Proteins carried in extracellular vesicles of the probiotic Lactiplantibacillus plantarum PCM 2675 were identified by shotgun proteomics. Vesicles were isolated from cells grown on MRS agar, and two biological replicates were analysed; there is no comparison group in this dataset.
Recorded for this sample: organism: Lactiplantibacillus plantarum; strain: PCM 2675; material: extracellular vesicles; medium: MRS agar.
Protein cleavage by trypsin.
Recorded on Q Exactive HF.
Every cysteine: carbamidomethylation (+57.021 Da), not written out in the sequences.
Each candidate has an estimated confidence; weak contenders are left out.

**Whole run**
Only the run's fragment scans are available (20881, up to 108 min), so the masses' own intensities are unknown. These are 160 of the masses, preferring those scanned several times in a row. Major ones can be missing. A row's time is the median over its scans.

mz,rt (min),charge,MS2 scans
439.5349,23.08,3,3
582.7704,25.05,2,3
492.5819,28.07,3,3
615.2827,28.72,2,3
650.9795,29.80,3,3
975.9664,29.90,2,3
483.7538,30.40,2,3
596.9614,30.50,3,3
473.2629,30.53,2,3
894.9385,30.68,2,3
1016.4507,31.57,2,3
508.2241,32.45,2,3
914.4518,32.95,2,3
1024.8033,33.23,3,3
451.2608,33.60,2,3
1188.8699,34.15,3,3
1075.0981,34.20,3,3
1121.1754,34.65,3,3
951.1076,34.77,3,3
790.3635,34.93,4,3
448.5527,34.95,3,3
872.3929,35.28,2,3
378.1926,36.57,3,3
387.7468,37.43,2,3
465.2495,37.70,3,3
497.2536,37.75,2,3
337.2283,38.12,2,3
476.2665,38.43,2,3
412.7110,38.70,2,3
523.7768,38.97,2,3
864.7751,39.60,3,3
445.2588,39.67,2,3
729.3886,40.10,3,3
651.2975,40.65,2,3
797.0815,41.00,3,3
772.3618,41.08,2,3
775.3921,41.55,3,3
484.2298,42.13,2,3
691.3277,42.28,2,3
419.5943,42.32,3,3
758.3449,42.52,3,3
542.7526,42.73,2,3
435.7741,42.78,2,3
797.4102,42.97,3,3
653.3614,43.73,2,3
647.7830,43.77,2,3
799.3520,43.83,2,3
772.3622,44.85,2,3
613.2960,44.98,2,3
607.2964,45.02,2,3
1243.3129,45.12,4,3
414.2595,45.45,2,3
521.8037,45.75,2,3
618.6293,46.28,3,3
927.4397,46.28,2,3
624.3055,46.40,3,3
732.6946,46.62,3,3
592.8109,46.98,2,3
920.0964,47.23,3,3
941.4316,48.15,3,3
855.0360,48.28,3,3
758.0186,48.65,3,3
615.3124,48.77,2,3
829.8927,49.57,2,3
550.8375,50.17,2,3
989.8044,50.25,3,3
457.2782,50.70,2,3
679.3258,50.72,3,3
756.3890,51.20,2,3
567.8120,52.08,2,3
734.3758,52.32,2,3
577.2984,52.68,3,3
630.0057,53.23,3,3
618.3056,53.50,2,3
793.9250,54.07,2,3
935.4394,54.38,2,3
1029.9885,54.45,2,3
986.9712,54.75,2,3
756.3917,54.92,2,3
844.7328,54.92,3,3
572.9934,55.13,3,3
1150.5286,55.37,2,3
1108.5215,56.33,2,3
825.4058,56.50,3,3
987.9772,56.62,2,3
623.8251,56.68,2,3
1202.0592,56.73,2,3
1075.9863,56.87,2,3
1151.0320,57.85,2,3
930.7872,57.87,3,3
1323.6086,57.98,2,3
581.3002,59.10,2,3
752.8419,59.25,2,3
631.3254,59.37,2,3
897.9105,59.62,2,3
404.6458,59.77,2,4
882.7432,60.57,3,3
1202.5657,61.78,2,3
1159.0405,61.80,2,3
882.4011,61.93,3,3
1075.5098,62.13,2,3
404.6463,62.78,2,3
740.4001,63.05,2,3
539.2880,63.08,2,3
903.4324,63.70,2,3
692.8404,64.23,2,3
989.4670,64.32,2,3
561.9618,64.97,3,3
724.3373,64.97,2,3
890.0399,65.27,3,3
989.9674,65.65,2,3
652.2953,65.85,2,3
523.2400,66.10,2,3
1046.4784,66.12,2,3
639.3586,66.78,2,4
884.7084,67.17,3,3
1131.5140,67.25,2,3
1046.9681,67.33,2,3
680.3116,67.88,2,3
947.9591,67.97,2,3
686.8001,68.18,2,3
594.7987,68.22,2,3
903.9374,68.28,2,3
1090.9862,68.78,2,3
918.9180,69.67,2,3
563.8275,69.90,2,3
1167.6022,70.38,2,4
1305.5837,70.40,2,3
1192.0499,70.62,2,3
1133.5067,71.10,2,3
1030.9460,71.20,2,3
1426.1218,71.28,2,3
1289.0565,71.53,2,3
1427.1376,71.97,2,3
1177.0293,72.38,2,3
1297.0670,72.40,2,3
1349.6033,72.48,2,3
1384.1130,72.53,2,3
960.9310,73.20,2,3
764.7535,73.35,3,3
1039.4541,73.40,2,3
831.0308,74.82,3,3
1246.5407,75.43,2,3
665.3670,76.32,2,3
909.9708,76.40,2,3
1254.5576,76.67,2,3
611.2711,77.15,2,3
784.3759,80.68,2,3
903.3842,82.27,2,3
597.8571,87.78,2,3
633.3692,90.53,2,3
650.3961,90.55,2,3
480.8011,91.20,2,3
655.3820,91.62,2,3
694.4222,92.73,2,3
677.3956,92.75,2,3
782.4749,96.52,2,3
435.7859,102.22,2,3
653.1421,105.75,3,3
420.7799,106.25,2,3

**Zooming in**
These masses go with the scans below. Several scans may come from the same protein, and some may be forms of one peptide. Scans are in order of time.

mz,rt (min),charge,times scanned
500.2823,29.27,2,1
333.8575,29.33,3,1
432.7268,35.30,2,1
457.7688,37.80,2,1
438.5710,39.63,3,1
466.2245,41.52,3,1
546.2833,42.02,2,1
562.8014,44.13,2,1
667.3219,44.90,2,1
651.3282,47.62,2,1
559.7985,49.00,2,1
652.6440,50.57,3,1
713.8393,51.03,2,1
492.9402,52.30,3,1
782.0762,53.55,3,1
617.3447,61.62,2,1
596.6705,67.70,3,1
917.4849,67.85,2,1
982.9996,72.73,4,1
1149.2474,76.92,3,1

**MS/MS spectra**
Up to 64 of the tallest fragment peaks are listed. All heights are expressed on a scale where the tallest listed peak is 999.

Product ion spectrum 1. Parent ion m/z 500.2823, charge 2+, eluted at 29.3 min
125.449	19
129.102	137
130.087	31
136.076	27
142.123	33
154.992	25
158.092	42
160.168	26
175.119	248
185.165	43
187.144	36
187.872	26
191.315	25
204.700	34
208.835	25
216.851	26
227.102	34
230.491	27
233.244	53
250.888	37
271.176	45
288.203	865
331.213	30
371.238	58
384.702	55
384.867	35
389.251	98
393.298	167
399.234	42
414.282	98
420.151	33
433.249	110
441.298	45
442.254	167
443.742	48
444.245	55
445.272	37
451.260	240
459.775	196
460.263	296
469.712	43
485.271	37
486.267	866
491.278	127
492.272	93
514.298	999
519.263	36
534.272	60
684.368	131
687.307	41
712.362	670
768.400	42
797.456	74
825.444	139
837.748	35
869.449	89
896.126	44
Interpretation: LTRDPELR
Confidence: 95%
Peak labels:
125.449	19 unassigned
129.102	137 unassigned
130.087	31 unassigned
136.076	27 unassigned
142.123	33 unassigned
154.992	25 unassigned
158.092	42 y1-17
160.168	26 unassigned
175.119	248 y1
185.165	43 unassigned
187.144	36 a2
187.872	26 unassigned
191.315	25 unassigned
204.700	34 unassigned
208.835	25 unassigned
216.851	26 unassigned
227.102	34 int(PE)
230.491	27 unassigned
233.244	53 unassigned
250.888	37 unassigned
271.176	45 y2-17
288.203	865 y2
331.213	30 unassigned
371.238	58 b3
384.702	55 y6-17^2
384.867	35 unassigned
389.251	98 unassigned
393.298	167 unassigned
399.234	42 y3-18
414.282	98 unassigned
420.151	33 unassigned
433.249	110 unassigned
441.298	45 unassigned
442.254	167 unassigned
443.742	48 y7^2
444.245	55 unassigned
445.272	37 unassigned
451.260	240 unassigned
459.775	196 unassigned
460.263	296 unassigned
469.712	43 unassigned
485.271	37 unassigned
486.267	866 b4
491.278	127 parent-18^2
492.272	93 unassigned
514.298	999 y4
519.263	36 unassigned
534.272	60 unassigned
684.368	131 a6
687.307	41 unassigned
712.362	670 b6
768.400	42 y6-17
797.456	74 a7
825.444	139 b7
837.748	35 unassigned
869.449	89 y7-17
896.126	44 unassigned

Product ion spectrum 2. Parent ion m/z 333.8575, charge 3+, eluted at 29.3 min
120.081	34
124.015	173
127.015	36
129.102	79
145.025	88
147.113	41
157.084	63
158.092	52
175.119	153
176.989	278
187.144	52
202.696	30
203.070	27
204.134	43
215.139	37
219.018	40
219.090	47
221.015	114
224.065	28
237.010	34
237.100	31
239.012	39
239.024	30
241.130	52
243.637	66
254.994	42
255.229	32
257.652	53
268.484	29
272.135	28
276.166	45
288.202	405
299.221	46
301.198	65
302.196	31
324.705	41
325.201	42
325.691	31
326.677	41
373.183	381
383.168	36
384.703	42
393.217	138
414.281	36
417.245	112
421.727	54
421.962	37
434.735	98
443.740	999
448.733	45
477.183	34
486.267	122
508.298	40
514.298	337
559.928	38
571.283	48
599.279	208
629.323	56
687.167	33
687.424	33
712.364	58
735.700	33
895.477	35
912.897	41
Same neutral mass as scan 1, at another charge and at about the same time. The peaks in common include that scan's b4, b6, y1, y2, y4 and y7^2.
Interpretation: LTRDPELR
Confidence: 99%
Peak labels:
120.081	34 unassigned
124.015	173 unassigned
127.015	36 unassigned
129.102	79 unassigned
145.025	88 unassigned
147.113	41 unassigned
157.084	63 unassigned
158.092	52 y1-17
175.119	153 y1
176.989	278 unassigned
187.144	52 a2
202.696	30 unassigned
203.070	27 unassigned
204.134	43 unassigned
215.139	37 b2
219.018	40 unassigned
219.090	47 unassigned
221.015	114 unassigned
224.065	28 unassigned
237.010	34 unassigned
237.100	31 unassigned
239.012	39 unassigned
239.024	30 unassigned
241.130	52 unassigned
243.637	66 b4^2
254.994	42 unassigned
255.229	32 unassigned
257.652	53 y4^2
268.484	29 unassigned
272.135	28 int(RD)
276.166	45 unassigned
288.202	405 y2
299.221	46 unassigned
301.198	65 unassigned
302.196	31 unassigned
324.705	41 unassigned
325.201	42 unassigned
325.691	31 unassigned
326.677	41 unassigned
373.183	381 int(TRD)
383.168	36 unassigned
384.703	42 y6-17^2
393.217	138 y6^2
414.281	36 unassigned
417.245	112 y3
421.727	54 unassigned
421.962	37 unassigned
434.735	98 y7-18^2
443.740	999 y7^2
448.733	45 unassigned
477.183	34 unassigned
486.267	122 b4
508.298	40 unassigned
514.298	337 y4
559.928	38 unassigned
571.283	48 unassigned
599.279	208 unassigned
629.323	56 y5
687.167	33 unassigned
687.424	33 unassigned
712.364	58 b6
735.700	33 unassigned
895.477	35 unassigned
912.897	41 unassigned

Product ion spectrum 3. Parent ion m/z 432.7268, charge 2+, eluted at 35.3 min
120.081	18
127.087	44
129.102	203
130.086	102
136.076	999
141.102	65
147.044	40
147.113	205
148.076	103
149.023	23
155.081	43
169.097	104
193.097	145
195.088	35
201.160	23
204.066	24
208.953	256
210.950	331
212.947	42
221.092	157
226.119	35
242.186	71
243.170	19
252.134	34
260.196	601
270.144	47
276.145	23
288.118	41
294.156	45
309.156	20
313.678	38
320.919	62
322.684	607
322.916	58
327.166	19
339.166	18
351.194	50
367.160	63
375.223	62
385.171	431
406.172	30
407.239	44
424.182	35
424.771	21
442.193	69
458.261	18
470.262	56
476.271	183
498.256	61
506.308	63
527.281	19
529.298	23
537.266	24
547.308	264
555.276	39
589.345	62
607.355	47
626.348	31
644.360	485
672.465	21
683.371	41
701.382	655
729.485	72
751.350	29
Interpretation: YGPATDLK
Confidence: 99%
Peak labels:
120.081	18 unassigned
127.087	44 int(GP-28)
129.102	203 y1-18
130.086	102 y1-17
136.076	999 Y immonium
141.102	65 int(PA-28)
147.044	40 unassigned
147.113	205 y1
148.076	103 unassigned
149.023	23 unassigned
155.081	43 int(GP)
169.097	104 int(PA)
193.097	145 a2
195.088	35 unassigned
201.160	23 unassigned
204.066	24 unassigned
208.953	256 unassigned
210.950	331 unassigned
212.947	42 unassigned
221.092	157 b2
226.119	35 int(GPA)
242.186	71 y2-18
243.170	19 y2-17
252.134	34 int(PAT-18)
260.196	601 y2
270.144	47 int(PAT)
276.145	23 unassigned
288.118	41 int(ATD)
294.156	45 unassigned
309.156	20 unassigned
313.678	38 y6-18^2
320.919	62 unassigned
322.684	607 y6^2
322.916	58 unassigned
327.166	19 int(GPAT)
339.166	18 unassigned
351.194	50 y7^2
367.160	63 unassigned
375.223	62 y3
385.171	431 int(PATD)
406.172	30 unassigned
407.239	44 unassigned
424.182	35 unassigned
424.771	21 unassigned
442.193	69 unassigned
458.261	18 y4-18
470.262	56 unassigned
476.271	183 y4
498.256	61 int(PATDL)
506.308	63 unassigned
527.281	19 unassigned
529.298	23 y5-18
537.266	24 unassigned
547.308	264 y5
555.276	39 unassigned
589.345	62 unassigned
607.355	47 unassigned
626.348	31 y6-18
644.360	485 y6
672.465	21 unassigned
683.371	41 y7-18
701.382	655 y7
729.485	72 unassigned
751.350	29 unassigned

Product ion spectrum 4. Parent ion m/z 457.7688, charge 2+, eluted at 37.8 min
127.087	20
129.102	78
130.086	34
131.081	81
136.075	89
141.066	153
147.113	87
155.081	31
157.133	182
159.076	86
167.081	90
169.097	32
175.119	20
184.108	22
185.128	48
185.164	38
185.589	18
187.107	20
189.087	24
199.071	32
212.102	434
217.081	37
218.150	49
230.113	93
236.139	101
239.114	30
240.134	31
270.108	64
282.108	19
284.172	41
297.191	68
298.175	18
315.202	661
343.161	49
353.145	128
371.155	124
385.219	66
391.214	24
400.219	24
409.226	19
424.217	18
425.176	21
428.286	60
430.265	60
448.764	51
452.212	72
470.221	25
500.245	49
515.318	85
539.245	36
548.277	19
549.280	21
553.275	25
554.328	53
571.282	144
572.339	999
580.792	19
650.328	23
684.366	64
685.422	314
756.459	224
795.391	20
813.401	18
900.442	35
Interpretation: GTAIGSLPAK
Confidence: 99%
Peak labels:
127.087	20 unassigned
129.102	78 y1-18
130.086	34 y1-17
131.081	81 a2
136.075	89 unassigned
141.066	153 b2-18
147.113	87 y1
155.081	31 unassigned
157.133	182 int(AI-28)
159.076	86 b2
167.081	90 unassigned
169.097	32 int(PA)
175.119	20 unassigned
184.108	22 unassigned
185.128	48 int(AI)
185.164	38 unassigned
185.589	18 unassigned
187.107	20 unassigned
189.087	24 unassigned
199.071	32 unassigned
212.102	434 b3-18
217.081	37 unassigned
218.150	49 y2
230.113	93 b3
236.139	101 unassigned
239.114	30 unassigned
240.134	31 unassigned
270.108	64 unassigned
282.108	19 unassigned
284.172	41 unassigned
297.191	68 y3-18
298.175	18 y3-17
315.202	661 y3
343.161	49 unassigned
353.145	128 unassigned
371.155	124 unassigned
385.219	66 unassigned
391.214	24 unassigned
400.219	24 b5
409.226	19 unassigned
424.217	18 unassigned
425.176	21 unassigned
428.286	60 y4
430.265	60 unassigned
448.764	51 parent-18^2
452.212	72 unassigned
470.221	25 unassigned
500.245	49 unassigned
515.318	85 y5
539.245	36 unassigned
548.277	19 unassigned
549.280	21 unassigned
553.275	25 unassigned
554.328	53 y6-18
571.282	144 unassigned
572.339	999 y6
580.792	19 unassigned
650.328	23 unassigned
684.366	64 unassigned
685.422	314 y7
756.459	224 y8
795.391	20 unassigned
813.401	18 unassigned
900.442	35 unassigned

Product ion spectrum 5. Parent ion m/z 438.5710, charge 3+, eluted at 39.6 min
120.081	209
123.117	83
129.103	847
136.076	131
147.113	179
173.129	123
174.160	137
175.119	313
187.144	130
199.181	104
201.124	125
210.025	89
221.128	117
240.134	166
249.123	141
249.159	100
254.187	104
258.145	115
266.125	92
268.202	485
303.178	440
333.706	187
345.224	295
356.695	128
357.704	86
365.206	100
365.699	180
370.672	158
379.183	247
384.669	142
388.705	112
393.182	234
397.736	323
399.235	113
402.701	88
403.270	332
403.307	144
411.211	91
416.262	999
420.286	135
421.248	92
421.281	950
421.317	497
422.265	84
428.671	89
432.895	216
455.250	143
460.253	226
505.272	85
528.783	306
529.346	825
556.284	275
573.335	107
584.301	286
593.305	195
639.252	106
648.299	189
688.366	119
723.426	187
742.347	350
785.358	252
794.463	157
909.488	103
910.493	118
Interpretation: KEFDAGHILGAR
Confidence: 99%
Peak labels:
120.081	209 F immonium
123.117	83 unassigned
129.103	847 unassigned
136.076	131 unassigned
147.113	179 unassigned
173.129	123 unassigned
174.160	137 unassigned
175.119	313 y1
187.144	130 unassigned
199.181	104 unassigned
201.124	125 unassigned
210.025	89 unassigned
221.128	117 unassigned
240.134	166 b2-18
249.123	141 unassigned
249.159	100 unassigned
254.187	104 unassigned
258.145	115 b2
266.125	92 int(AGH)
268.202	485 unassigned
303.178	440 y3
333.706	187 y6^2
345.224	295 unassigned
356.695	128 unassigned
357.704	86 unassigned
365.206	100 unassigned
365.699	180 unassigned
370.672	158 unassigned
379.183	247 unassigned
384.669	142 b7-17^2
388.705	112 unassigned
393.182	234 b7^2
397.736	323 y8^2
399.235	113 y4-17
402.701	88 unassigned
403.270	332 unassigned
403.307	144 unassigned
411.211	91 unassigned
416.262	999 y4
420.286	135 unassigned
421.248	92 unassigned
421.281	950 unassigned
421.317	497 unassigned
422.265	84 unassigned
428.671	89 unassigned
432.895	216 parent-17^3
455.250	143 y9^2
460.253	226 unassigned
505.272	85 unassigned
528.783	306 y10^2
529.346	825 y5
556.284	275 unassigned
573.335	107 unassigned
584.301	286 y11-18^2
593.305	195 y11^2
639.252	106 unassigned
648.299	189 b6
688.366	119 unassigned
723.426	187 y7
742.347	350 unassigned
785.358	252 b7
794.463	157 y8
909.488	103 y9
910.493	118 y9 isotope

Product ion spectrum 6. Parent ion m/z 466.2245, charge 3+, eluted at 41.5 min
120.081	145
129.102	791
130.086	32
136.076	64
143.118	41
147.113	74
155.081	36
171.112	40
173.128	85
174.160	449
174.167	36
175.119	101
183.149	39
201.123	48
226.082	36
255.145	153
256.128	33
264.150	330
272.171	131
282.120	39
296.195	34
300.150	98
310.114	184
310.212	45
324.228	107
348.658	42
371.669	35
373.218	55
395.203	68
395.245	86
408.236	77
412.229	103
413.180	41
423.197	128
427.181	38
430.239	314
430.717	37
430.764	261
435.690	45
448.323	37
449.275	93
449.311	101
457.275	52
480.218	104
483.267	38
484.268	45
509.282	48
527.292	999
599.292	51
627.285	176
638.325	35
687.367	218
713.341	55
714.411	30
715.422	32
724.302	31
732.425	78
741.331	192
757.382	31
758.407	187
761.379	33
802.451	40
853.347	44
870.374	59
Interpretation: N(+0.98)GHIGFNEPGTPR
Confidence: 98%
Peak labels:
120.081	145 F immonium
129.102	791 unassigned
130.086	32 unassigned
136.076	64 unassigned
143.118	41 int(IG-28)
147.113	74 unassigned
155.081	36 int(PG)
171.112	40 int(IG)
173.128	85 unassigned
174.160	449 unassigned
174.167	36 unassigned
175.119	101 y1
183.149	39 unassigned
201.123	48 unassigned
226.082	36 unassigned
255.145	153 y2-17
256.128	33 int(PGT)
264.150	330 y5^2
272.171	131 y2
282.120	39 a3
296.195	34 unassigned
300.150	98 unassigned
310.114	184 b3
310.212	45 unassigned
324.228	107 unassigned
348.658	42 unassigned
371.669	35 unassigned
373.218	55 y3
395.203	68 a4
395.245	86 unassigned
408.236	77 unassigned
412.229	103 y4-18
413.180	41 unassigned
423.197	128 b4
427.181	38 b8-17^2
430.239	314 y4
430.717	37 unassigned
430.764	261 unassigned
435.690	45 b8^2
448.323	37 unassigned
449.275	93 unassigned
449.311	101 unassigned
457.275	52 unassigned
480.218	104 b5
483.267	38 unassigned
484.268	45 unassigned
509.282	48 y5-18
527.292	999 y5
599.292	51 a6
627.285	176 b6
638.325	35 y6-18
687.367	218 unassigned
713.341	55 unassigned
714.411	30 unassigned
715.422	32 unassigned
724.302	31 b7-17
732.425	78 unassigned
741.331	192 b7
757.382	31 unassigned
758.407	187 unassigned
761.379	33 unassigned
802.451	40 unassigned
853.347	44 b8-17
870.374	59 b8

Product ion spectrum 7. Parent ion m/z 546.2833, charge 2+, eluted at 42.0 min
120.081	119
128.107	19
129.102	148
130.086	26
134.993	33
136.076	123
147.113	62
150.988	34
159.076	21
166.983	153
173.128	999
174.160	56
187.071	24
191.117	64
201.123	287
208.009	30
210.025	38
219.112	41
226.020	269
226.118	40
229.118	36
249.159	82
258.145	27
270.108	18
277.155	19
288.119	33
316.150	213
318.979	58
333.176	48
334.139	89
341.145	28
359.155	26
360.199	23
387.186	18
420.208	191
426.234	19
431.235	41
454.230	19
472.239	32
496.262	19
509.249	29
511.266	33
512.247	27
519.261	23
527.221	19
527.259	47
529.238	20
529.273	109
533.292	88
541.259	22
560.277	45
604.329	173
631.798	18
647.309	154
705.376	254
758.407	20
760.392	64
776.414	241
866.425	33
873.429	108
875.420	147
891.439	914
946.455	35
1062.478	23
Interpretation: SLDATALSGEK
Confidence: 99%
Peak labels:
120.081	119 unassigned
128.107	19 unassigned
129.102	148 y1-18
130.086	26 y1-17
134.993	33 unassigned
136.076	123 unassigned
147.113	62 y1
150.988	34 unassigned
159.076	21 int(DA-28)
166.983	153 unassigned
173.128	999 a2
174.160	56 unassigned
187.071	24 int(DA)
191.117	64 unassigned
201.123	287 b2
208.009	30 unassigned
210.025	38 unassigned
219.112	41 unassigned
226.020	269 unassigned
226.118	40 unassigned
229.118	36 int(LD)
249.159	82 unassigned
258.145	27 y2-18
270.108	18 int(DAT-18)
277.155	19 unassigned
288.119	33 int(DAT)
316.150	213 b3
318.979	58 unassigned
333.176	48 y3
334.139	89 unassigned
341.145	28 unassigned
359.155	26 int(DATA)
360.199	23 unassigned
387.186	18 b4
420.208	191 y4
426.234	19 unassigned
431.235	41 unassigned
454.230	19 unassigned
472.239	32 unassigned
496.262	19 unassigned
509.249	29 unassigned
511.266	33 unassigned
512.247	27 unassigned
519.261	23 unassigned
527.221	19 unassigned
527.259	47 unassigned
529.238	20 unassigned
529.273	109 unassigned
533.292	88 y5
541.259	22 b6-18
560.277	45 unassigned
604.329	173 y6
631.798	18 unassigned
647.309	154 unassigned
705.376	254 y7
758.407	20 y8-18
760.392	64 unassigned
776.414	241 y8
866.425	33 unassigned
873.429	108 y9-18
875.420	147 unassigned
891.439	914 y9
946.455	35 unassigned
1062.478	23 unassigned

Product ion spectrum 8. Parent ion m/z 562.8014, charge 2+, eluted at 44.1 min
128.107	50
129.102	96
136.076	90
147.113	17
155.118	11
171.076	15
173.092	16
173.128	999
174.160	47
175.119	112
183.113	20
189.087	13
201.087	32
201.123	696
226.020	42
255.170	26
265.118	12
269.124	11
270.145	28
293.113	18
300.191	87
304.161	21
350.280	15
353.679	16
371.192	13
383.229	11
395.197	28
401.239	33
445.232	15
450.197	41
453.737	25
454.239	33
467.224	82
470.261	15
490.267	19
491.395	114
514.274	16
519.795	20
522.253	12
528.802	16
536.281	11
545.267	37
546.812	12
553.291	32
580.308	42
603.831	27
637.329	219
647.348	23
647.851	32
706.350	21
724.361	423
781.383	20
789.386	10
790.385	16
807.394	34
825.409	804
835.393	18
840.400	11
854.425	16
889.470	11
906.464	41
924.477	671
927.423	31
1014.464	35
Interpretation: SIVTSGIYER
Confidence: 99%
Peak labels:
128.107	50 unassigned
129.102	96 unassigned
136.076	90 Y immonium
147.113	17 unassigned
155.118	11 unassigned
171.076	15 int(TS-18)
173.092	16 unassigned
173.128	999 a2
174.160	47 unassigned
175.119	112 y1
183.113	20 b2-18
189.087	13 int(TS)
201.087	32 unassigned
201.123	696 b2
226.020	42 unassigned
255.170	26 unassigned
265.118	12 int(YE-28)
269.124	11 unassigned
270.145	28 unassigned
293.113	18 int(YE)
300.191	87 b3
304.161	21 y2
350.280	15 unassigned
353.679	16 y6-18^2
371.192	13 unassigned
383.229	11 b4-18
395.197	28 unassigned
401.239	33 b4
445.232	15 unassigned
450.197	41 y3-17
453.737	25 y8-18^2
454.239	33 unassigned
467.224	82 y3
470.261	15 b5-18
490.267	19 unassigned
491.395	114 unassigned
514.274	16 unassigned
519.795	20 unassigned
522.253	12 unassigned
528.802	16 unassigned
536.281	11 unassigned
545.267	37 unassigned
546.812	12 unassigned
553.291	32 unassigned
580.308	42 y4
603.831	27 unassigned
637.329	219 y5
647.348	23 unassigned
647.851	32 unassigned
706.350	21 y6-18
724.361	423 y6
781.383	20 unassigned
789.386	10 unassigned
790.385	16 unassigned
807.394	34 y7-18
825.409	804 y7
835.393	18 unassigned
840.400	11 unassigned
854.425	16 unassigned
889.470	11 unassigned
906.464	41 y8-18
924.477	671 y8
927.423	31 unassigned
1014.464	35 unassigned

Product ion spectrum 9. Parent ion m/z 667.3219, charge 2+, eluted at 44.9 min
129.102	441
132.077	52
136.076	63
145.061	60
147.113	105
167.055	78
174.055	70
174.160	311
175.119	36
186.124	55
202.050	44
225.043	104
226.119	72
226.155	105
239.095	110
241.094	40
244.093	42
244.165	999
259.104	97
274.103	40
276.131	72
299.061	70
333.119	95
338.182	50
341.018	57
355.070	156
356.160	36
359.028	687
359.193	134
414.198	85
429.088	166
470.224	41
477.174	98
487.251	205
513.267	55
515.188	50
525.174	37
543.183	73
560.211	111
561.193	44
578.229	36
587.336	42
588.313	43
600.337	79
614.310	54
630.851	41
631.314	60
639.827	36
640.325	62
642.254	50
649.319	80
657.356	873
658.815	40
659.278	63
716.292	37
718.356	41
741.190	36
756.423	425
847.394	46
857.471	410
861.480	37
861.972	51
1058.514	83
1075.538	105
Interpretation: SGNW(+31.99)TVGIQDPK
Confidence: 90%
Peak labels:
129.102	441 y1-18
132.077	52 unassigned
136.076	63 unassigned
145.061	60 b2
147.113	105 y1
167.055	78 unassigned
174.055	70 unassigned
174.160	311 unassigned
175.119	36 unassigned
186.124	55 unassigned
202.050	44 unassigned
225.043	104 unassigned
226.119	72 unassigned
226.155	105 y2-18
239.095	110 unassigned
241.094	40 b3-18
244.093	42 int(QD)
244.165	999 y2
259.104	97 b3
274.103	40 unassigned
276.131	72 unassigned
299.061	70 unassigned
333.119	95 int(NW(+31.99))
338.182	50 unassigned
341.018	57 unassigned
355.070	156 unassigned
356.160	36 unassigned
359.028	687 unassigned
359.193	134 y3
414.198	85 int(GIQD)
429.088	166 unassigned
470.224	41 y4-17
477.174	98 b4
487.251	205 y4
513.267	55 unassigned
515.188	50 unassigned
525.174	37 unassigned
543.183	73 unassigned
560.211	111 b5-18
561.193	44 b5-17
578.229	36 unassigned
587.336	42 unassigned
588.313	43 unassigned
600.337	79 y5
614.310	54 unassigned
630.851	41 unassigned
631.314	60 unassigned
639.827	36 unassigned
640.325	62 y6-17
642.254	50 unassigned
649.319	80 unassigned
657.356	873 y6
658.815	40 parent-17^2
659.278	63 b6-18
716.292	37 unassigned
718.356	41 unassigned
741.190	36 unassigned
756.423	425 y7
847.394	46 b8
857.471	410 y8
861.480	37 unassigned
861.972	51 unassigned
1058.514	83 y9-17
1075.538	105 y9

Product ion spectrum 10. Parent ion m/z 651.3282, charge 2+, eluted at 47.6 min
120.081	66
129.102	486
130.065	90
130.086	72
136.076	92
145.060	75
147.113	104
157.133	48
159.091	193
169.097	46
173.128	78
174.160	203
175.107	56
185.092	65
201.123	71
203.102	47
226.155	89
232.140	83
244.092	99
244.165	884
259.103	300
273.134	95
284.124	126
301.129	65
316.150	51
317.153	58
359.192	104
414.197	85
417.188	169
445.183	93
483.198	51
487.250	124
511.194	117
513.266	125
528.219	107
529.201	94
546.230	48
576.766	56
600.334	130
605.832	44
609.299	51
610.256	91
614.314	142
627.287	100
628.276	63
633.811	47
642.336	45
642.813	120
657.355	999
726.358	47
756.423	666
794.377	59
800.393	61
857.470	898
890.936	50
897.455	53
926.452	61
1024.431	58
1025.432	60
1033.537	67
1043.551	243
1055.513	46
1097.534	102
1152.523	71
Compared with scan 9, this peptide measures about 31.99 Da lighter. The peaks in common include that scan's y1, y2, y3, y4, y5, y6, y7 and y8. Moved by the same mass: that scan's b4 to 445.183, y9 to 1043.551.
Interpretation: SGNWTVGIQDPK
Confidence: 99%
Peak labels:
120.081	66 unassigned
129.102	486 y1-18
130.065	90 unassigned
130.086	72 y1-17
136.076	92 unassigned
145.060	75 b2
147.113	104 y1
157.133	48 unassigned
159.091	193 W immonium
169.097	46 unassigned
173.128	78 int(TV-28)
174.160	203 unassigned
175.107	56 unassigned
185.092	65 unassigned
201.123	71 int(TV)
203.102	47 unassigned
226.155	89 y2-18
232.140	83 unassigned
244.092	99 int(QD)
244.165	884 y2
259.103	300 b3
273.134	95 int(NW-28)
284.124	126 unassigned
301.129	65 int(NW)
316.150	51 unassigned
317.153	58 unassigned
359.192	104 y3
414.197	85 int(GIQD)
417.188	169 a4
445.183	93 b4
483.198	51 unassigned
487.250	124 y4
511.194	117 unassigned
513.266	125 unassigned
528.219	107 b5-18
529.201	94 b5-17
546.230	48 b5
576.766	56 unassigned
600.334	130 y5
605.832	44 unassigned
609.299	51 unassigned
610.256	91 unassigned
614.314	142 unassigned
627.287	100 b6-18
628.276	63 b6-17
633.811	47 unassigned
642.336	45 unassigned
642.813	120 parent-17^2
657.355	999 y6
726.358	47 unassigned
756.423	666 y7
794.377	59 unassigned
800.393	61 unassigned
857.470	898 y8
890.936	50 unassigned
897.455	53 unassigned
926.452	61 unassigned
1024.431	58 unassigned
1025.432	60 unassigned
1033.537	67 unassigned
1043.551	243 y9
1055.513	46 unassigned
1097.534	102 unassigned
1152.523	71 unassigned

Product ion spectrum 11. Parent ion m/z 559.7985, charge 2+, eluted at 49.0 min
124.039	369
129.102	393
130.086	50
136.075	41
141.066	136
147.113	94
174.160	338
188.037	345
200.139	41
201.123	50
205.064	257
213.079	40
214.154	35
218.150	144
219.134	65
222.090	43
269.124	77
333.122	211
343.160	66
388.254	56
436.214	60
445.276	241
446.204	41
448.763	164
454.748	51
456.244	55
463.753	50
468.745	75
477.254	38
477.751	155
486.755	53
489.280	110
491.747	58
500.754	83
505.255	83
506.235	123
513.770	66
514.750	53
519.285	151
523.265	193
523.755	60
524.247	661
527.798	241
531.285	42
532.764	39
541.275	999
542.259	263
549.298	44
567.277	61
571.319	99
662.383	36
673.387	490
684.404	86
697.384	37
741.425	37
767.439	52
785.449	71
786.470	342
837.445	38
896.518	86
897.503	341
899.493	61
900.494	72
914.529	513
Interpretation: GM(+15.99)QLDLGGIAK
Confidence: 99%
Peak labels:
124.039	369 unassigned
129.102	393 y1-18
130.086	50 y1-17
136.075	41 unassigned
141.066	136 b2-64
147.113	94 y1
174.160	338 unassigned
188.037	345 unassigned
200.139	41 y2-18
201.123	50 y2-17
205.064	257 b2
213.079	40 unassigned
214.154	35 unassigned
218.150	144 y2
219.134	65 unassigned
222.090	43 unassigned
269.124	77 b3-64
333.122	211 b3
343.160	66 int(DLGG)
388.254	56 y4
436.214	60 unassigned
445.276	241 y5
446.204	41 b4
448.763	164 y9-18^2
454.748	51 unassigned
456.244	55 unassigned
463.753	50 unassigned
468.745	75 unassigned
477.254	38 unassigned
477.751	155 unassigned
486.755	53 unassigned
489.280	110 unassigned
491.747	58 unassigned
500.754	83 unassigned
505.255	83 unassigned
506.235	123 unassigned
513.770	66 unassigned
514.750	53 unassigned
519.285	151 unassigned
523.265	193 unassigned
523.755	60 unassigned
524.247	661 unassigned
527.798	241 parent-64^2
531.285	42 y10^2
532.764	39 unassigned
541.275	999 unassigned
542.259	263 unassigned
549.298	44 unassigned
567.277	61 unassigned
571.319	99 unassigned
662.383	36 unassigned
673.387	490 y7
684.404	86 unassigned
697.384	37 unassigned
741.425	37 unassigned
767.439	52 unassigned
785.449	71 unassigned
786.470	342 y8
837.445	38 b9-64
896.518	86 y9-18
897.503	341 y9-17
899.493	61 unassigned
900.494	72 unassigned
914.529	513 y9

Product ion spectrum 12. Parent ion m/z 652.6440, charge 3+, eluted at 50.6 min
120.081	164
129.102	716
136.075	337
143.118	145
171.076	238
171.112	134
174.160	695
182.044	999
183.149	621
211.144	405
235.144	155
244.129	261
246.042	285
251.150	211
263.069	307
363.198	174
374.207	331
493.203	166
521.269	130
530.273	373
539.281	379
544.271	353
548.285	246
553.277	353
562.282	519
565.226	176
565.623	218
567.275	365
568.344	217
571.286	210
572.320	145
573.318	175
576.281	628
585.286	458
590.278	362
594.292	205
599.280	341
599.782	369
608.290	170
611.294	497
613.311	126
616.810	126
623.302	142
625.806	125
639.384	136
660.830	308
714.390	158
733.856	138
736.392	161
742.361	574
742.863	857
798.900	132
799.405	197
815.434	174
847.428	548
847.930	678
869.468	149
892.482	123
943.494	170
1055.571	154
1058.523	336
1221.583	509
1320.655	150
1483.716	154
Interpretation: DM(+15.99)PIYVYDQTHTLSTR
Confidence: 99%
Peak labels:
120.081	164 unassigned
129.102	716 unassigned
136.075	337 Y immonium
143.118	145 unassigned
171.076	238 unassigned
171.112	134 unassigned
174.160	695 unassigned
182.044	999 unassigned
183.149	621 unassigned
211.144	405 unassigned
235.144	155 unassigned
244.129	261 unassigned
246.042	285 unassigned
251.150	211 unassigned
263.069	307 b2
363.198	174 y3
374.207	331 int(PIY)
493.203	166 unassigned
521.269	130 unassigned
530.273	373 unassigned
539.281	379 int(IYVY)
544.271	353 unassigned
548.285	246 unassigned
553.277	353 unassigned
562.282	519 unassigned
565.226	176 unassigned
565.623	218 unassigned
567.275	365 unassigned
568.344	217 unassigned
571.286	210 unassigned
572.320	145 unassigned
573.318	175 unassigned
576.281	628 unassigned
585.286	458 unassigned
590.278	362 unassigned
594.292	205 unassigned
599.280	341 unassigned
599.782	369 unassigned
608.290	170 unassigned
611.294	497 y10^2
613.311	126 unassigned
616.810	126 unassigned
623.302	142 unassigned
625.806	125 unassigned
639.384	136 unassigned
660.830	308 y11^2
714.390	158 y6
733.856	138 unassigned
736.392	161 unassigned
742.361	574 y12^2
742.863	857 y12^2 isotope
798.900	132 y13^2
799.405	197 y13^2 isotope
815.434	174 y7
847.428	548 y14^2
847.930	678 y14^2 isotope
869.468	149 unassigned
892.482	123 unassigned
943.494	170 y8
1055.571	154 unassigned
1058.523	336 y9
1221.583	509 y10
1320.655	150 y11
1483.716	154 y12

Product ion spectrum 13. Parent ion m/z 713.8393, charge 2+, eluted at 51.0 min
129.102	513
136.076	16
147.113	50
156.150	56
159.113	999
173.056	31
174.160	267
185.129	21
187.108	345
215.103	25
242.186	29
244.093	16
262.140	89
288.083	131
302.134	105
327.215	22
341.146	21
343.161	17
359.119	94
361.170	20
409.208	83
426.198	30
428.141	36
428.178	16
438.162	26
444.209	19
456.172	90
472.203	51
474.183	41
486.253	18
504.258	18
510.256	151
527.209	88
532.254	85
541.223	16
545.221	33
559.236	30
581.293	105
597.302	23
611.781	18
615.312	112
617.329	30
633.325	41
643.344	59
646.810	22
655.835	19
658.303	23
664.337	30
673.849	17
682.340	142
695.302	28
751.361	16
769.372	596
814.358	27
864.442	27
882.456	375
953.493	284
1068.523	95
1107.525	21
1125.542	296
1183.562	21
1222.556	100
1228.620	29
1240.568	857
Interpretation: SVDGDALSTATFDK
Confidence: 99%
Peak labels:
129.102	513 y1-18
136.076	16 unassigned
147.113	50 y1
156.150	56 unassigned
159.113	999 a2
173.056	31 int(DG)
174.160	267 unassigned
185.129	21 int(AL)
187.108	345 b2
215.103	25 int(VD)
242.186	29 unassigned
244.093	16 int(GDA)
262.140	89 y2
288.083	131 int(DGD)
302.134	105 b3
327.215	22 unassigned
341.146	21 b4-18
343.161	17 unassigned
359.119	94 int(DGDA)
361.170	20 int(STAT)
409.208	83 y3
426.198	30 unassigned
428.141	36 unassigned
428.178	16 unassigned
438.162	26 unassigned
444.209	19 unassigned
456.172	90 b5-18
472.203	51 unassigned
474.183	41 b5
486.253	18 unassigned
504.258	18 unassigned
510.256	151 y4
527.209	88 b6-18
532.254	85 unassigned
541.223	16 unassigned
545.221	33 b6
559.236	30 unassigned
581.293	105 y5
597.302	23 unassigned
611.781	18 y12-18^2
615.312	112 unassigned
617.329	30 unassigned
633.325	41 unassigned
643.344	59 unassigned
646.810	22 unassigned
655.835	19 unassigned
658.303	23 b7
664.337	30 unassigned
673.849	17 unassigned
682.340	142 y6
695.302	28 unassigned
751.361	16 y7-18
769.372	596 y7
814.358	27 unassigned
864.442	27 y8-18
882.456	375 y8
953.493	284 y9
1068.523	95 y10
1107.525	21 y11-18
1125.542	296 y11
1183.562	21 unassigned
1222.556	100 y12-18
1228.620	29 unassigned
1240.568	857 y12

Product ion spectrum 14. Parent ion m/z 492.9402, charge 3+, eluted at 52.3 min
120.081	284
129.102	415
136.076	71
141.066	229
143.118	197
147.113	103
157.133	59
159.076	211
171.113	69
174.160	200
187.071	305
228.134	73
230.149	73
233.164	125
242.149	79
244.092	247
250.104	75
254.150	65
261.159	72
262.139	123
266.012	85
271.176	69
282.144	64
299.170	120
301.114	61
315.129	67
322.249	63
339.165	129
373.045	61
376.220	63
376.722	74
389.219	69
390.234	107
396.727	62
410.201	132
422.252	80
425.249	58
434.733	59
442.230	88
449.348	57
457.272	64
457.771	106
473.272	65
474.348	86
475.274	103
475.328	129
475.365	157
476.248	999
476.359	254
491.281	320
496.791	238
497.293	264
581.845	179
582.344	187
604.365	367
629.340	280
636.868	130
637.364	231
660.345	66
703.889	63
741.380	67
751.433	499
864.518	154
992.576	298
Interpretation: ADQGIGAIFITKDK
Confidence: 99%
Peak labels:
120.081	284 F immonium
129.102	415 y1-18
136.076	71 unassigned
141.066	229 unassigned
143.118	197 unassigned
147.113	103 y1
157.133	59 unassigned
159.076	211 a2
171.113	69 unassigned
174.160	200 unassigned
187.071	305 b2
228.134	73 int(GIG)
230.149	73 unassigned
233.164	125 unassigned
242.149	79 int(IGA)
244.092	247 unassigned
250.104	75 unassigned
254.150	65 unassigned
261.159	72 unassigned
262.139	123 y2
266.012	85 unassigned
271.176	69 unassigned
282.144	64 unassigned
299.170	120 int(QGI)
301.114	61 int(DQG)
315.129	67 b3
322.249	63 unassigned
339.165	129 unassigned
373.045	61 unassigned
376.220	63 y6^2
376.722	74 unassigned
389.219	69 int(GAIF)
390.234	107 y3
396.727	62 unassigned
410.201	132 unassigned
422.252	80 unassigned
425.249	58 unassigned
434.733	59 unassigned
442.230	88 unassigned
449.348	57 unassigned
457.272	64 unassigned
457.771	106 unassigned
473.272	65 y4-18
474.348	86 unassigned
475.274	103 unassigned
475.328	129 unassigned
475.365	157 unassigned
476.248	999 unassigned
476.359	254 unassigned
491.281	320 y4
496.791	238 y9^2
497.293	264 y9^2 isotope
581.845	179 y11^2
582.344	187 y11^2 isotope
604.365	367 y5
629.340	280 unassigned
636.868	130 y12-18^2
637.364	231 y12-17^2
660.345	66 unassigned
703.889	63 unassigned
741.380	67 unassigned
751.433	499 y6
864.518	154 y7
992.576	298 y9

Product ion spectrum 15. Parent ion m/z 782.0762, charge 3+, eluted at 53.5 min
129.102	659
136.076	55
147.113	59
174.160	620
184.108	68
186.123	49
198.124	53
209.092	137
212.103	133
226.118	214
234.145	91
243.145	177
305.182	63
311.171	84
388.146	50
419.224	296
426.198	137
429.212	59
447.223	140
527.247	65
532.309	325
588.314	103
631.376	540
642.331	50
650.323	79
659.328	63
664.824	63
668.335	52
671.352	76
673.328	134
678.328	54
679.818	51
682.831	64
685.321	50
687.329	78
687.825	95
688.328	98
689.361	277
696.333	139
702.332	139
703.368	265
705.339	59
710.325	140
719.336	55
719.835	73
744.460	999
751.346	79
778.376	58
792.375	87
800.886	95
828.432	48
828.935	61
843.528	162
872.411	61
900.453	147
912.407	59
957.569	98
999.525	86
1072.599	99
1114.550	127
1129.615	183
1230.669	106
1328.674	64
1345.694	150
Interpretation: NKPTFTPNVDTGDNVIVINASK
Confidence: 99%
Peak labels:
129.102	659 y1-18
136.076	55 unassigned
147.113	59 y1
174.160	620 unassigned
184.108	68 int(PN-28)
186.123	49 unassigned
198.124	53 unassigned
209.092	137 unassigned
212.103	133 int(PN)
226.118	214 b2-17
234.145	91 y2
243.145	177 b2
305.182	63 y3
311.171	84 int(PNV)
388.146	50 int(TGDN)
419.224	296 y4
426.198	137 int(PNVD)
429.212	59 unassigned
447.223	140 int(PTFT)
527.247	65 int(PNVDT)
532.309	325 y5
588.314	103 b5
631.376	540 y6
642.331	50 unassigned
650.323	79 unassigned
659.328	63 unassigned
664.824	63 unassigned
668.335	52 unassigned
671.352	76 b6-18
673.328	134 unassigned
678.328	54 unassigned
679.818	51 unassigned
682.831	64 unassigned
685.321	50 b13-18^2
687.329	78 unassigned
687.825	95 unassigned
688.328	98 unassigned
689.361	277 b6
696.333	139 unassigned
702.332	139 unassigned
703.368	265 unassigned
705.339	59 unassigned
710.325	140 unassigned
719.336	55 unassigned
719.835	73 unassigned
744.460	999 y7
751.346	79 b14^2
778.376	58 unassigned
792.375	87 b15-17^2
800.886	95 b15^2
828.432	48 y16^2
828.935	61 y16^2 isotope
843.528	162 y8
872.411	61 unassigned
900.453	147 b8
912.407	59 unassigned
957.569	98 y9
999.525	86 b9
1072.599	99 y10
1114.550	127 b10
1129.615	183 y11
1230.669	106 y12
1328.674	64 y13-17
1345.694	150 y13

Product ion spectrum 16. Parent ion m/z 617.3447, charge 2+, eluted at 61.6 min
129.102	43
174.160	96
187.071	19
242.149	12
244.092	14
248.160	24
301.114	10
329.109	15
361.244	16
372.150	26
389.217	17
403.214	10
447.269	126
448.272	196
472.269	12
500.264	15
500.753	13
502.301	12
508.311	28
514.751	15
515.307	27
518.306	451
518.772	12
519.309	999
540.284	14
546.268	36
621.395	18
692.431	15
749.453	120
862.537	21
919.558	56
Relative to scan 14, this peptide measures about 243.12 Da lighter. Shared peaks include that scan's b2. Moved by the same mass: scan 14's y4 to 248.160 (y2 here), y5 to 361.244 (y3 here), y6 to 508.311 (y4 here), y7 to 621.395 (y5 here), y9 to 749.453 (y7 here).
Interpretation: ADQGIGAIFITK
Confidence: 90%
Peak labels:
129.102	43 y1-18
174.160	96 unassigned
187.071	19 b2
242.149	12 unassigned
244.092	14 unassigned
248.160	24 y2
301.114	10 unassigned
329.109	15 unassigned
361.244	16 y3
372.150	26 b4
389.217	17 unassigned
403.214	10 unassigned
447.269	126 unassigned
448.272	196 unassigned
472.269	12 unassigned
500.264	15 unassigned
500.753	13 unassigned
502.301	12 unassigned
508.311	28 y4
514.751	15 unassigned
515.307	27 y10-18^2
518.306	451 unassigned
518.772	12 unassigned
519.309	999 unassigned
540.284	14 unassigned
546.268	36 unassigned
621.395	18 y5
692.431	15 y6
749.453	120 y7
862.537	21 y8
919.558	56 y9

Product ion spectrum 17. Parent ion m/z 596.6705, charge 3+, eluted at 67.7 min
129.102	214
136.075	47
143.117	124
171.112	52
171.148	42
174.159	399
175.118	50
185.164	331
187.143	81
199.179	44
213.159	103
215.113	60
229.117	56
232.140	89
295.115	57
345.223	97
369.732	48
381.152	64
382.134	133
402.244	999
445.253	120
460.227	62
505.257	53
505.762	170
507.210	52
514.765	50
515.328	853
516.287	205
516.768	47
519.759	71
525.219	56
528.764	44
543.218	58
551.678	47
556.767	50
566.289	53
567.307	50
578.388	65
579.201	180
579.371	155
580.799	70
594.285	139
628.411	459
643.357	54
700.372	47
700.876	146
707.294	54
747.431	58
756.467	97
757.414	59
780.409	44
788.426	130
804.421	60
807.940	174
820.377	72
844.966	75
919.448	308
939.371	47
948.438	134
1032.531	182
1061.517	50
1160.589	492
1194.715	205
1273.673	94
Interpretation: VIDEHPIDLQILGIGR
Confidence: 99%
Peak labels:
129.102	214 unassigned
136.075	47 unassigned
143.117	124 int(LG-28)
171.112	52 int(LG)
171.148	42 unassigned
174.159	399 unassigned
175.118	50 y1
185.164	331 a2
187.143	81 unassigned
199.179	44 unassigned
213.159	103 b2
215.113	60 y2-17
229.117	56 int(ID)
232.140	89 y2
295.115	57 unassigned
345.223	97 y3
369.732	48 unassigned
381.152	64 unassigned
382.134	133 int(DEH)
402.244	999 y4
445.253	120 unassigned
460.227	62 b8^2
505.257	53 unassigned
505.762	170 unassigned
507.210	52 unassigned
514.765	50 unassigned
515.328	853 y5
516.287	205 unassigned
516.768	47 b9^2
519.759	71 unassigned
525.219	56 unassigned
528.764	44 unassigned
543.218	58 unassigned
551.678	47 unassigned
556.767	50 unassigned
566.289	53 a5
567.307	50 int(PIDLQ)
578.388	65 unassigned
579.201	180 unassigned
579.371	155 unassigned
580.799	70 b10^2
594.285	139 b5
628.411	459 y6
643.357	54 unassigned
700.372	47 unassigned
700.876	146 unassigned
707.294	54 unassigned
747.431	58 unassigned
756.467	97 y7
757.414	59 unassigned
780.409	44 unassigned
788.426	130 y14^2
804.421	60 b7
807.940	174 unassigned
820.377	72 unassigned
844.966	75 y15^2
919.448	308 b8
939.371	47 unassigned
948.438	134 unassigned
1032.531	182 b9
1061.517	50 unassigned
1160.589	492 b10
1194.715	205 y11
1273.673	94 b11

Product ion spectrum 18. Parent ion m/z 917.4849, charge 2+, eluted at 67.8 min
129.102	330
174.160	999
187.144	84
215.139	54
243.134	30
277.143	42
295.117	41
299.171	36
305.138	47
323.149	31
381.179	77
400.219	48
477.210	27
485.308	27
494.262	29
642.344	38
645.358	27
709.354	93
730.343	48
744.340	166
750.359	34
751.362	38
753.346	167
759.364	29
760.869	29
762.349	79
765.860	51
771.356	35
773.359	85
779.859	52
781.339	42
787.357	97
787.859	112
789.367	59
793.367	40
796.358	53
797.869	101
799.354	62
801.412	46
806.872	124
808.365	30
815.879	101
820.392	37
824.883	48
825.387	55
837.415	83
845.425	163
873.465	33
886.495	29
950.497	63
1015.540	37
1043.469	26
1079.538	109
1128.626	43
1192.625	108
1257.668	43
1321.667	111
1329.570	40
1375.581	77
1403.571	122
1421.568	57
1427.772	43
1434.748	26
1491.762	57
Interpretation: TIQGLEIELQSQLSM(+15.99)K
Confidence: 50%
Could also be: TLQGLEIELQSQLSM(+15.99)K (50%)
I/L variants: identical fragment masses.
Peak labels, assuming the first:
129.102	330 y1-18
174.160	999 unassigned
187.144	84 a2
215.139	54 b2
243.134	30 unassigned
277.143	42 unassigned
295.117	41 unassigned
299.171	36 int(IQG)
305.138	47 unassigned
323.149	31 unassigned
381.179	77 y3
400.219	48 b4
477.210	27 unassigned
485.308	27 unassigned
494.262	29 y4
642.344	38 b6
645.358	27 y6-64
709.354	93 y6
730.343	48 unassigned
744.340	166 unassigned
750.359	34 unassigned
751.362	38 unassigned
753.346	167 unassigned
759.364	29 unassigned
760.869	29 unassigned
762.349	79 unassigned
765.860	51 unassigned
771.356	35 unassigned
773.359	85 unassigned
779.859	52 unassigned
781.339	42 unassigned
787.357	97 unassigned
787.859	112 unassigned
789.367	59 unassigned
793.367	40 unassigned
796.358	53 unassigned
797.869	101 unassigned
799.354	62 unassigned
801.412	46 y14-18^2
806.872	124 unassigned
808.365	30 unassigned
815.879	101 unassigned
820.392	37 y7-17
824.883	48 unassigned
825.387	55 unassigned
837.415	83 y7
845.425	163 unassigned
873.465	33 unassigned
886.495	29 y8-64
950.497	63 y8
1015.540	37 y9-64
1043.469	26 unassigned
1079.538	109 y9
1128.626	43 y10-64
1192.625	108 y10
1257.668	43 y11-64
1321.667	111 y11
1329.570	40 unassigned
1375.581	77 unassigned
1403.571	122 unassigned
1421.568	57 unassigned
1427.772	43 y13-64
1434.748	26 y12
1491.762	57 y13

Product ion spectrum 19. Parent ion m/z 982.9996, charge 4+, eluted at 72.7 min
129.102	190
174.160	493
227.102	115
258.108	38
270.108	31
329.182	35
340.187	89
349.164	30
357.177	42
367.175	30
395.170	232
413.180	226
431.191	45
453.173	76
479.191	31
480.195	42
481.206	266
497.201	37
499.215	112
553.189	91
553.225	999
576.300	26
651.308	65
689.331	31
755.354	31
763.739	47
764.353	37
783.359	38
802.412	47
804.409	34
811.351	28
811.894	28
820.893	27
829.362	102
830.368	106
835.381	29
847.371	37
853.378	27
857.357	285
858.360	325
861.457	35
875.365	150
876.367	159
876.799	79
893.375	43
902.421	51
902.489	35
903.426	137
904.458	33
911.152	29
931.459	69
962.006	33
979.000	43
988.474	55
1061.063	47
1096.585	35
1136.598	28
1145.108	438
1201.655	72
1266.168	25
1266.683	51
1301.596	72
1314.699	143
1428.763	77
Interpretation: ADAVKGM(+15.99)IEGPDTPELPASILQNHPDVTVIIDEAAASK
Confidence: 90%
Peak labels:
129.102	190 y1-18
174.160	493 unassigned
227.102	115 unassigned
258.108	38 b3
270.108	31 int(GPD)
329.182	35 a4
340.187	89 int(PEL)
349.164	30 int(NHP)
357.177	42 b4
367.175	30 unassigned
395.170	232 unassigned
413.180	226 unassigned
431.191	45 unassigned
453.173	76 unassigned
479.191	31 unassigned
480.195	42 unassigned
481.206	266 unassigned
497.201	37 unassigned
499.215	112 unassigned
553.189	91 unassigned
553.225	999 unassigned
576.300	26 y6
651.308	65 b13^2
689.331	31 b7
755.354	31 b15-18^2
763.739	47 y22^3
764.353	37 b15^2
783.359	38 unassigned
802.412	47 b8
804.409	34 y8
811.351	28 unassigned
811.894	28 b16-18^2
820.893	27 b16^2
829.362	102 unassigned
830.368	106 unassigned
835.381	29 unassigned
847.371	37 unassigned
853.378	27 unassigned
857.357	285 unassigned
858.360	325 unassigned
861.457	35 unassigned
875.365	150 unassigned
876.367	159 unassigned
876.799	79 y25^3
893.375	43 unassigned
902.421	51 unassigned
902.489	35 unassigned
903.426	137 unassigned
904.458	33 y17^2
911.152	29 unassigned
931.459	69 b9
962.006	33 unassigned
979.000	43 unassigned
988.474	55 b10
1061.063	47 y20^2
1096.585	35 y21^2
1136.598	28 y22-17^2
1145.108	438 y22^2
1201.655	72 y23^2
1266.168	25 y24^2
1266.683	51 unassigned
1301.596	72 b13
1314.699	143 y25^2
1428.763	77 y14

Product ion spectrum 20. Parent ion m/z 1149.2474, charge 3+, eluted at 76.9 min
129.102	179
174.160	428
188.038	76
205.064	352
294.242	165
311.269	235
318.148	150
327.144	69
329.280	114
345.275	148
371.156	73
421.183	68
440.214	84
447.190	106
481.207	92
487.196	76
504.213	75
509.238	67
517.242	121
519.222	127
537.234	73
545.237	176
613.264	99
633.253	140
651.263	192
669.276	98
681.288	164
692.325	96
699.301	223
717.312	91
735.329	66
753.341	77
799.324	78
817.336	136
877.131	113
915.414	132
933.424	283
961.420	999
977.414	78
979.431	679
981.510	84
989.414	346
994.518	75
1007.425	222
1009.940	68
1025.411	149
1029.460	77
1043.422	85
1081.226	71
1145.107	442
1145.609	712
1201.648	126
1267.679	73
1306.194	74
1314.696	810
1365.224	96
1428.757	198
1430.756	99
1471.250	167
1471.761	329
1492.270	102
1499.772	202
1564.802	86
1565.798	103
Interpretation: GM(+15.99)IEGPDTPELPASILQNHPDVTVIIDEAAASK as its M+1 isotope
Confidence: 90%
Peak labels:
129.102	179 y1-18
174.160	428 unassigned
188.038	76 unassigned
205.064	352 b2
294.242	165 unassigned
311.269	235 unassigned
318.148	150 b3
327.144	69 unassigned
329.280	114 unassigned
345.275	148 unassigned
371.156	73 int(GPDT)
421.183	68 unassigned
440.214	84 b5-64
447.190	106 b4
481.207	92 unassigned
487.196	76 unassigned
504.213	75 b5
509.238	67 unassigned
517.242	121 unassigned
519.222	127 unassigned
537.234	73 unassigned
545.237	176 unassigned
613.264	99 unassigned
633.253	140 unassigned
651.263	192 unassigned
669.276	98 unassigned
681.288	164 unassigned
692.325	96 unassigned
699.301	223 unassigned
717.312	91 unassigned
735.329	66 unassigned
753.341	77 b8-64
799.324	78 b8-18
817.336	136 b8
877.131	113 unassigned
915.414	132 unassigned
933.424	283 unassigned
961.420	999 unassigned
977.414	78 unassigned
979.431	679 b10-64
981.510	84 unassigned
989.414	346 unassigned
994.518	75 unassigned
1007.425	222 unassigned
1009.940	68 unassigned
1025.411	149 unassigned
1029.460	77 unassigned
1043.422	85 unassigned
1081.226	71 unassigned
1145.107	442 y22^2
1145.609	712 y22^2 isotope
1201.648	126 y23^2
1267.679	73 unassigned
1306.194	74 y25-17^2
1314.696	810 y25^2
1365.224	96 y26^2
1428.757	198 y14
1430.756	99 unassigned
1471.250	167 y28^2
1471.761	329 y28^2 isotope
1492.270	102 unassigned
1499.772	202 y29^2
1564.802	86 unassigned
1565.798	103 unassigned

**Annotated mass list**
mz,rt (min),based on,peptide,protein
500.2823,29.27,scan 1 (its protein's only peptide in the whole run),LTRDPELR,ssb (rests on one peptide)
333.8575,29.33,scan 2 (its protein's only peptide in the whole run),LTRDPELR,ssb (rests on one peptide)
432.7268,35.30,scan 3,YGPATDLK,FAD:protein FMN transferase (A0A0G9FAE9)
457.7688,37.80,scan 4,GTAIGSLPAK,FAD:protein FMN transferase (A0A0G9FAE9)
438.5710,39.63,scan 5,KEFDAGHILGAR,gloB
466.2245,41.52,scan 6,N(+0.98)GHIGFNEPGTPR,nagB
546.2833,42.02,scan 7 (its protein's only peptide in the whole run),SLDATALSGEK,DUF1129 domain-containing protein (A0A0G9FBT3) (rests on one peptide)
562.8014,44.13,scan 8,SIVTSGIYER,FAD:protein FMN transferase (A0A0G9FAE9)
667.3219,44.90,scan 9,SGNW(+31.99)TVGIQDPK,FAD:protein FMN transferase (A0A0G9FAE9)
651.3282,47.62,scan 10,SGNWTVGIQDPK,FAD:protein FMN transferase (A0A0G9FAE9)
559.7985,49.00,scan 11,GM(+15.99)QLDLGGIAK,FAD:protein FMN transferase (A0A0G9FAE9)
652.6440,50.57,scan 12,DM(+15.99)PIYVYDQTHTLSTR,gloB
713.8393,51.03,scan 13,SVDGDALSTATFDK,FAD:protein FMN transferase (A0A0G9FAE9)
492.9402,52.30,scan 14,ADQGIGAIFITKDK,FAD:protein FMN transferase (A0A0G9FAE9)
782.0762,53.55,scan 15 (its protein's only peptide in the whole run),NKPTFTPNVDTGDNVIVINASK,rplM (rests on one peptide)
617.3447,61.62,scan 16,ADQGIGAIFITK,FAD:protein FMN transferase (A0A0G9FAE9)
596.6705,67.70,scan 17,VIDEHPIDLQILGIGR,nagB
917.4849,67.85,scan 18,TIQGLEIELQSQLSM(+15.99)K (I or L uncertain),-
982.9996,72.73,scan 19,ADAVKGM(+15.99)IEGPDTPELPASILQNHPDVTVIIDEAAASK,nagB
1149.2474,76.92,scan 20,GM(+15.99)IEGPDTPELPASILQNHPDVTVIIDEAAASK as its M+1 isotope,nagB

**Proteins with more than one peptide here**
- Scans 3, 4, 8, 9, 10, 11, 13, 14 and 16: 8 peptides of FAD:protein FMN transferase (JH395_10775, A0A0G9FAE9, Lactiplantibacillus plantarum). These scans cover residues 182-192, 231-242, 246-255, 258-267, 302-315, 328-341 and 363-370 of its 370 residues.
- Scans 5 and 12: 2 peptides of Hydroxyacylglutathione hydrolase (gloB, A0A166NLV1, Lactiplantibacillus plantarum). These scans cover residues 62-73 and 90-105 of its 137 residues.
- Scans 6, 17, 19 and 20: 4 peptides of Glucosamine-6-phosphate deaminase (nagB, Q88ZS6, Lactiplantibacillus plantarum). These scans cover residues 112-140 and 195-232 of its 237 residues.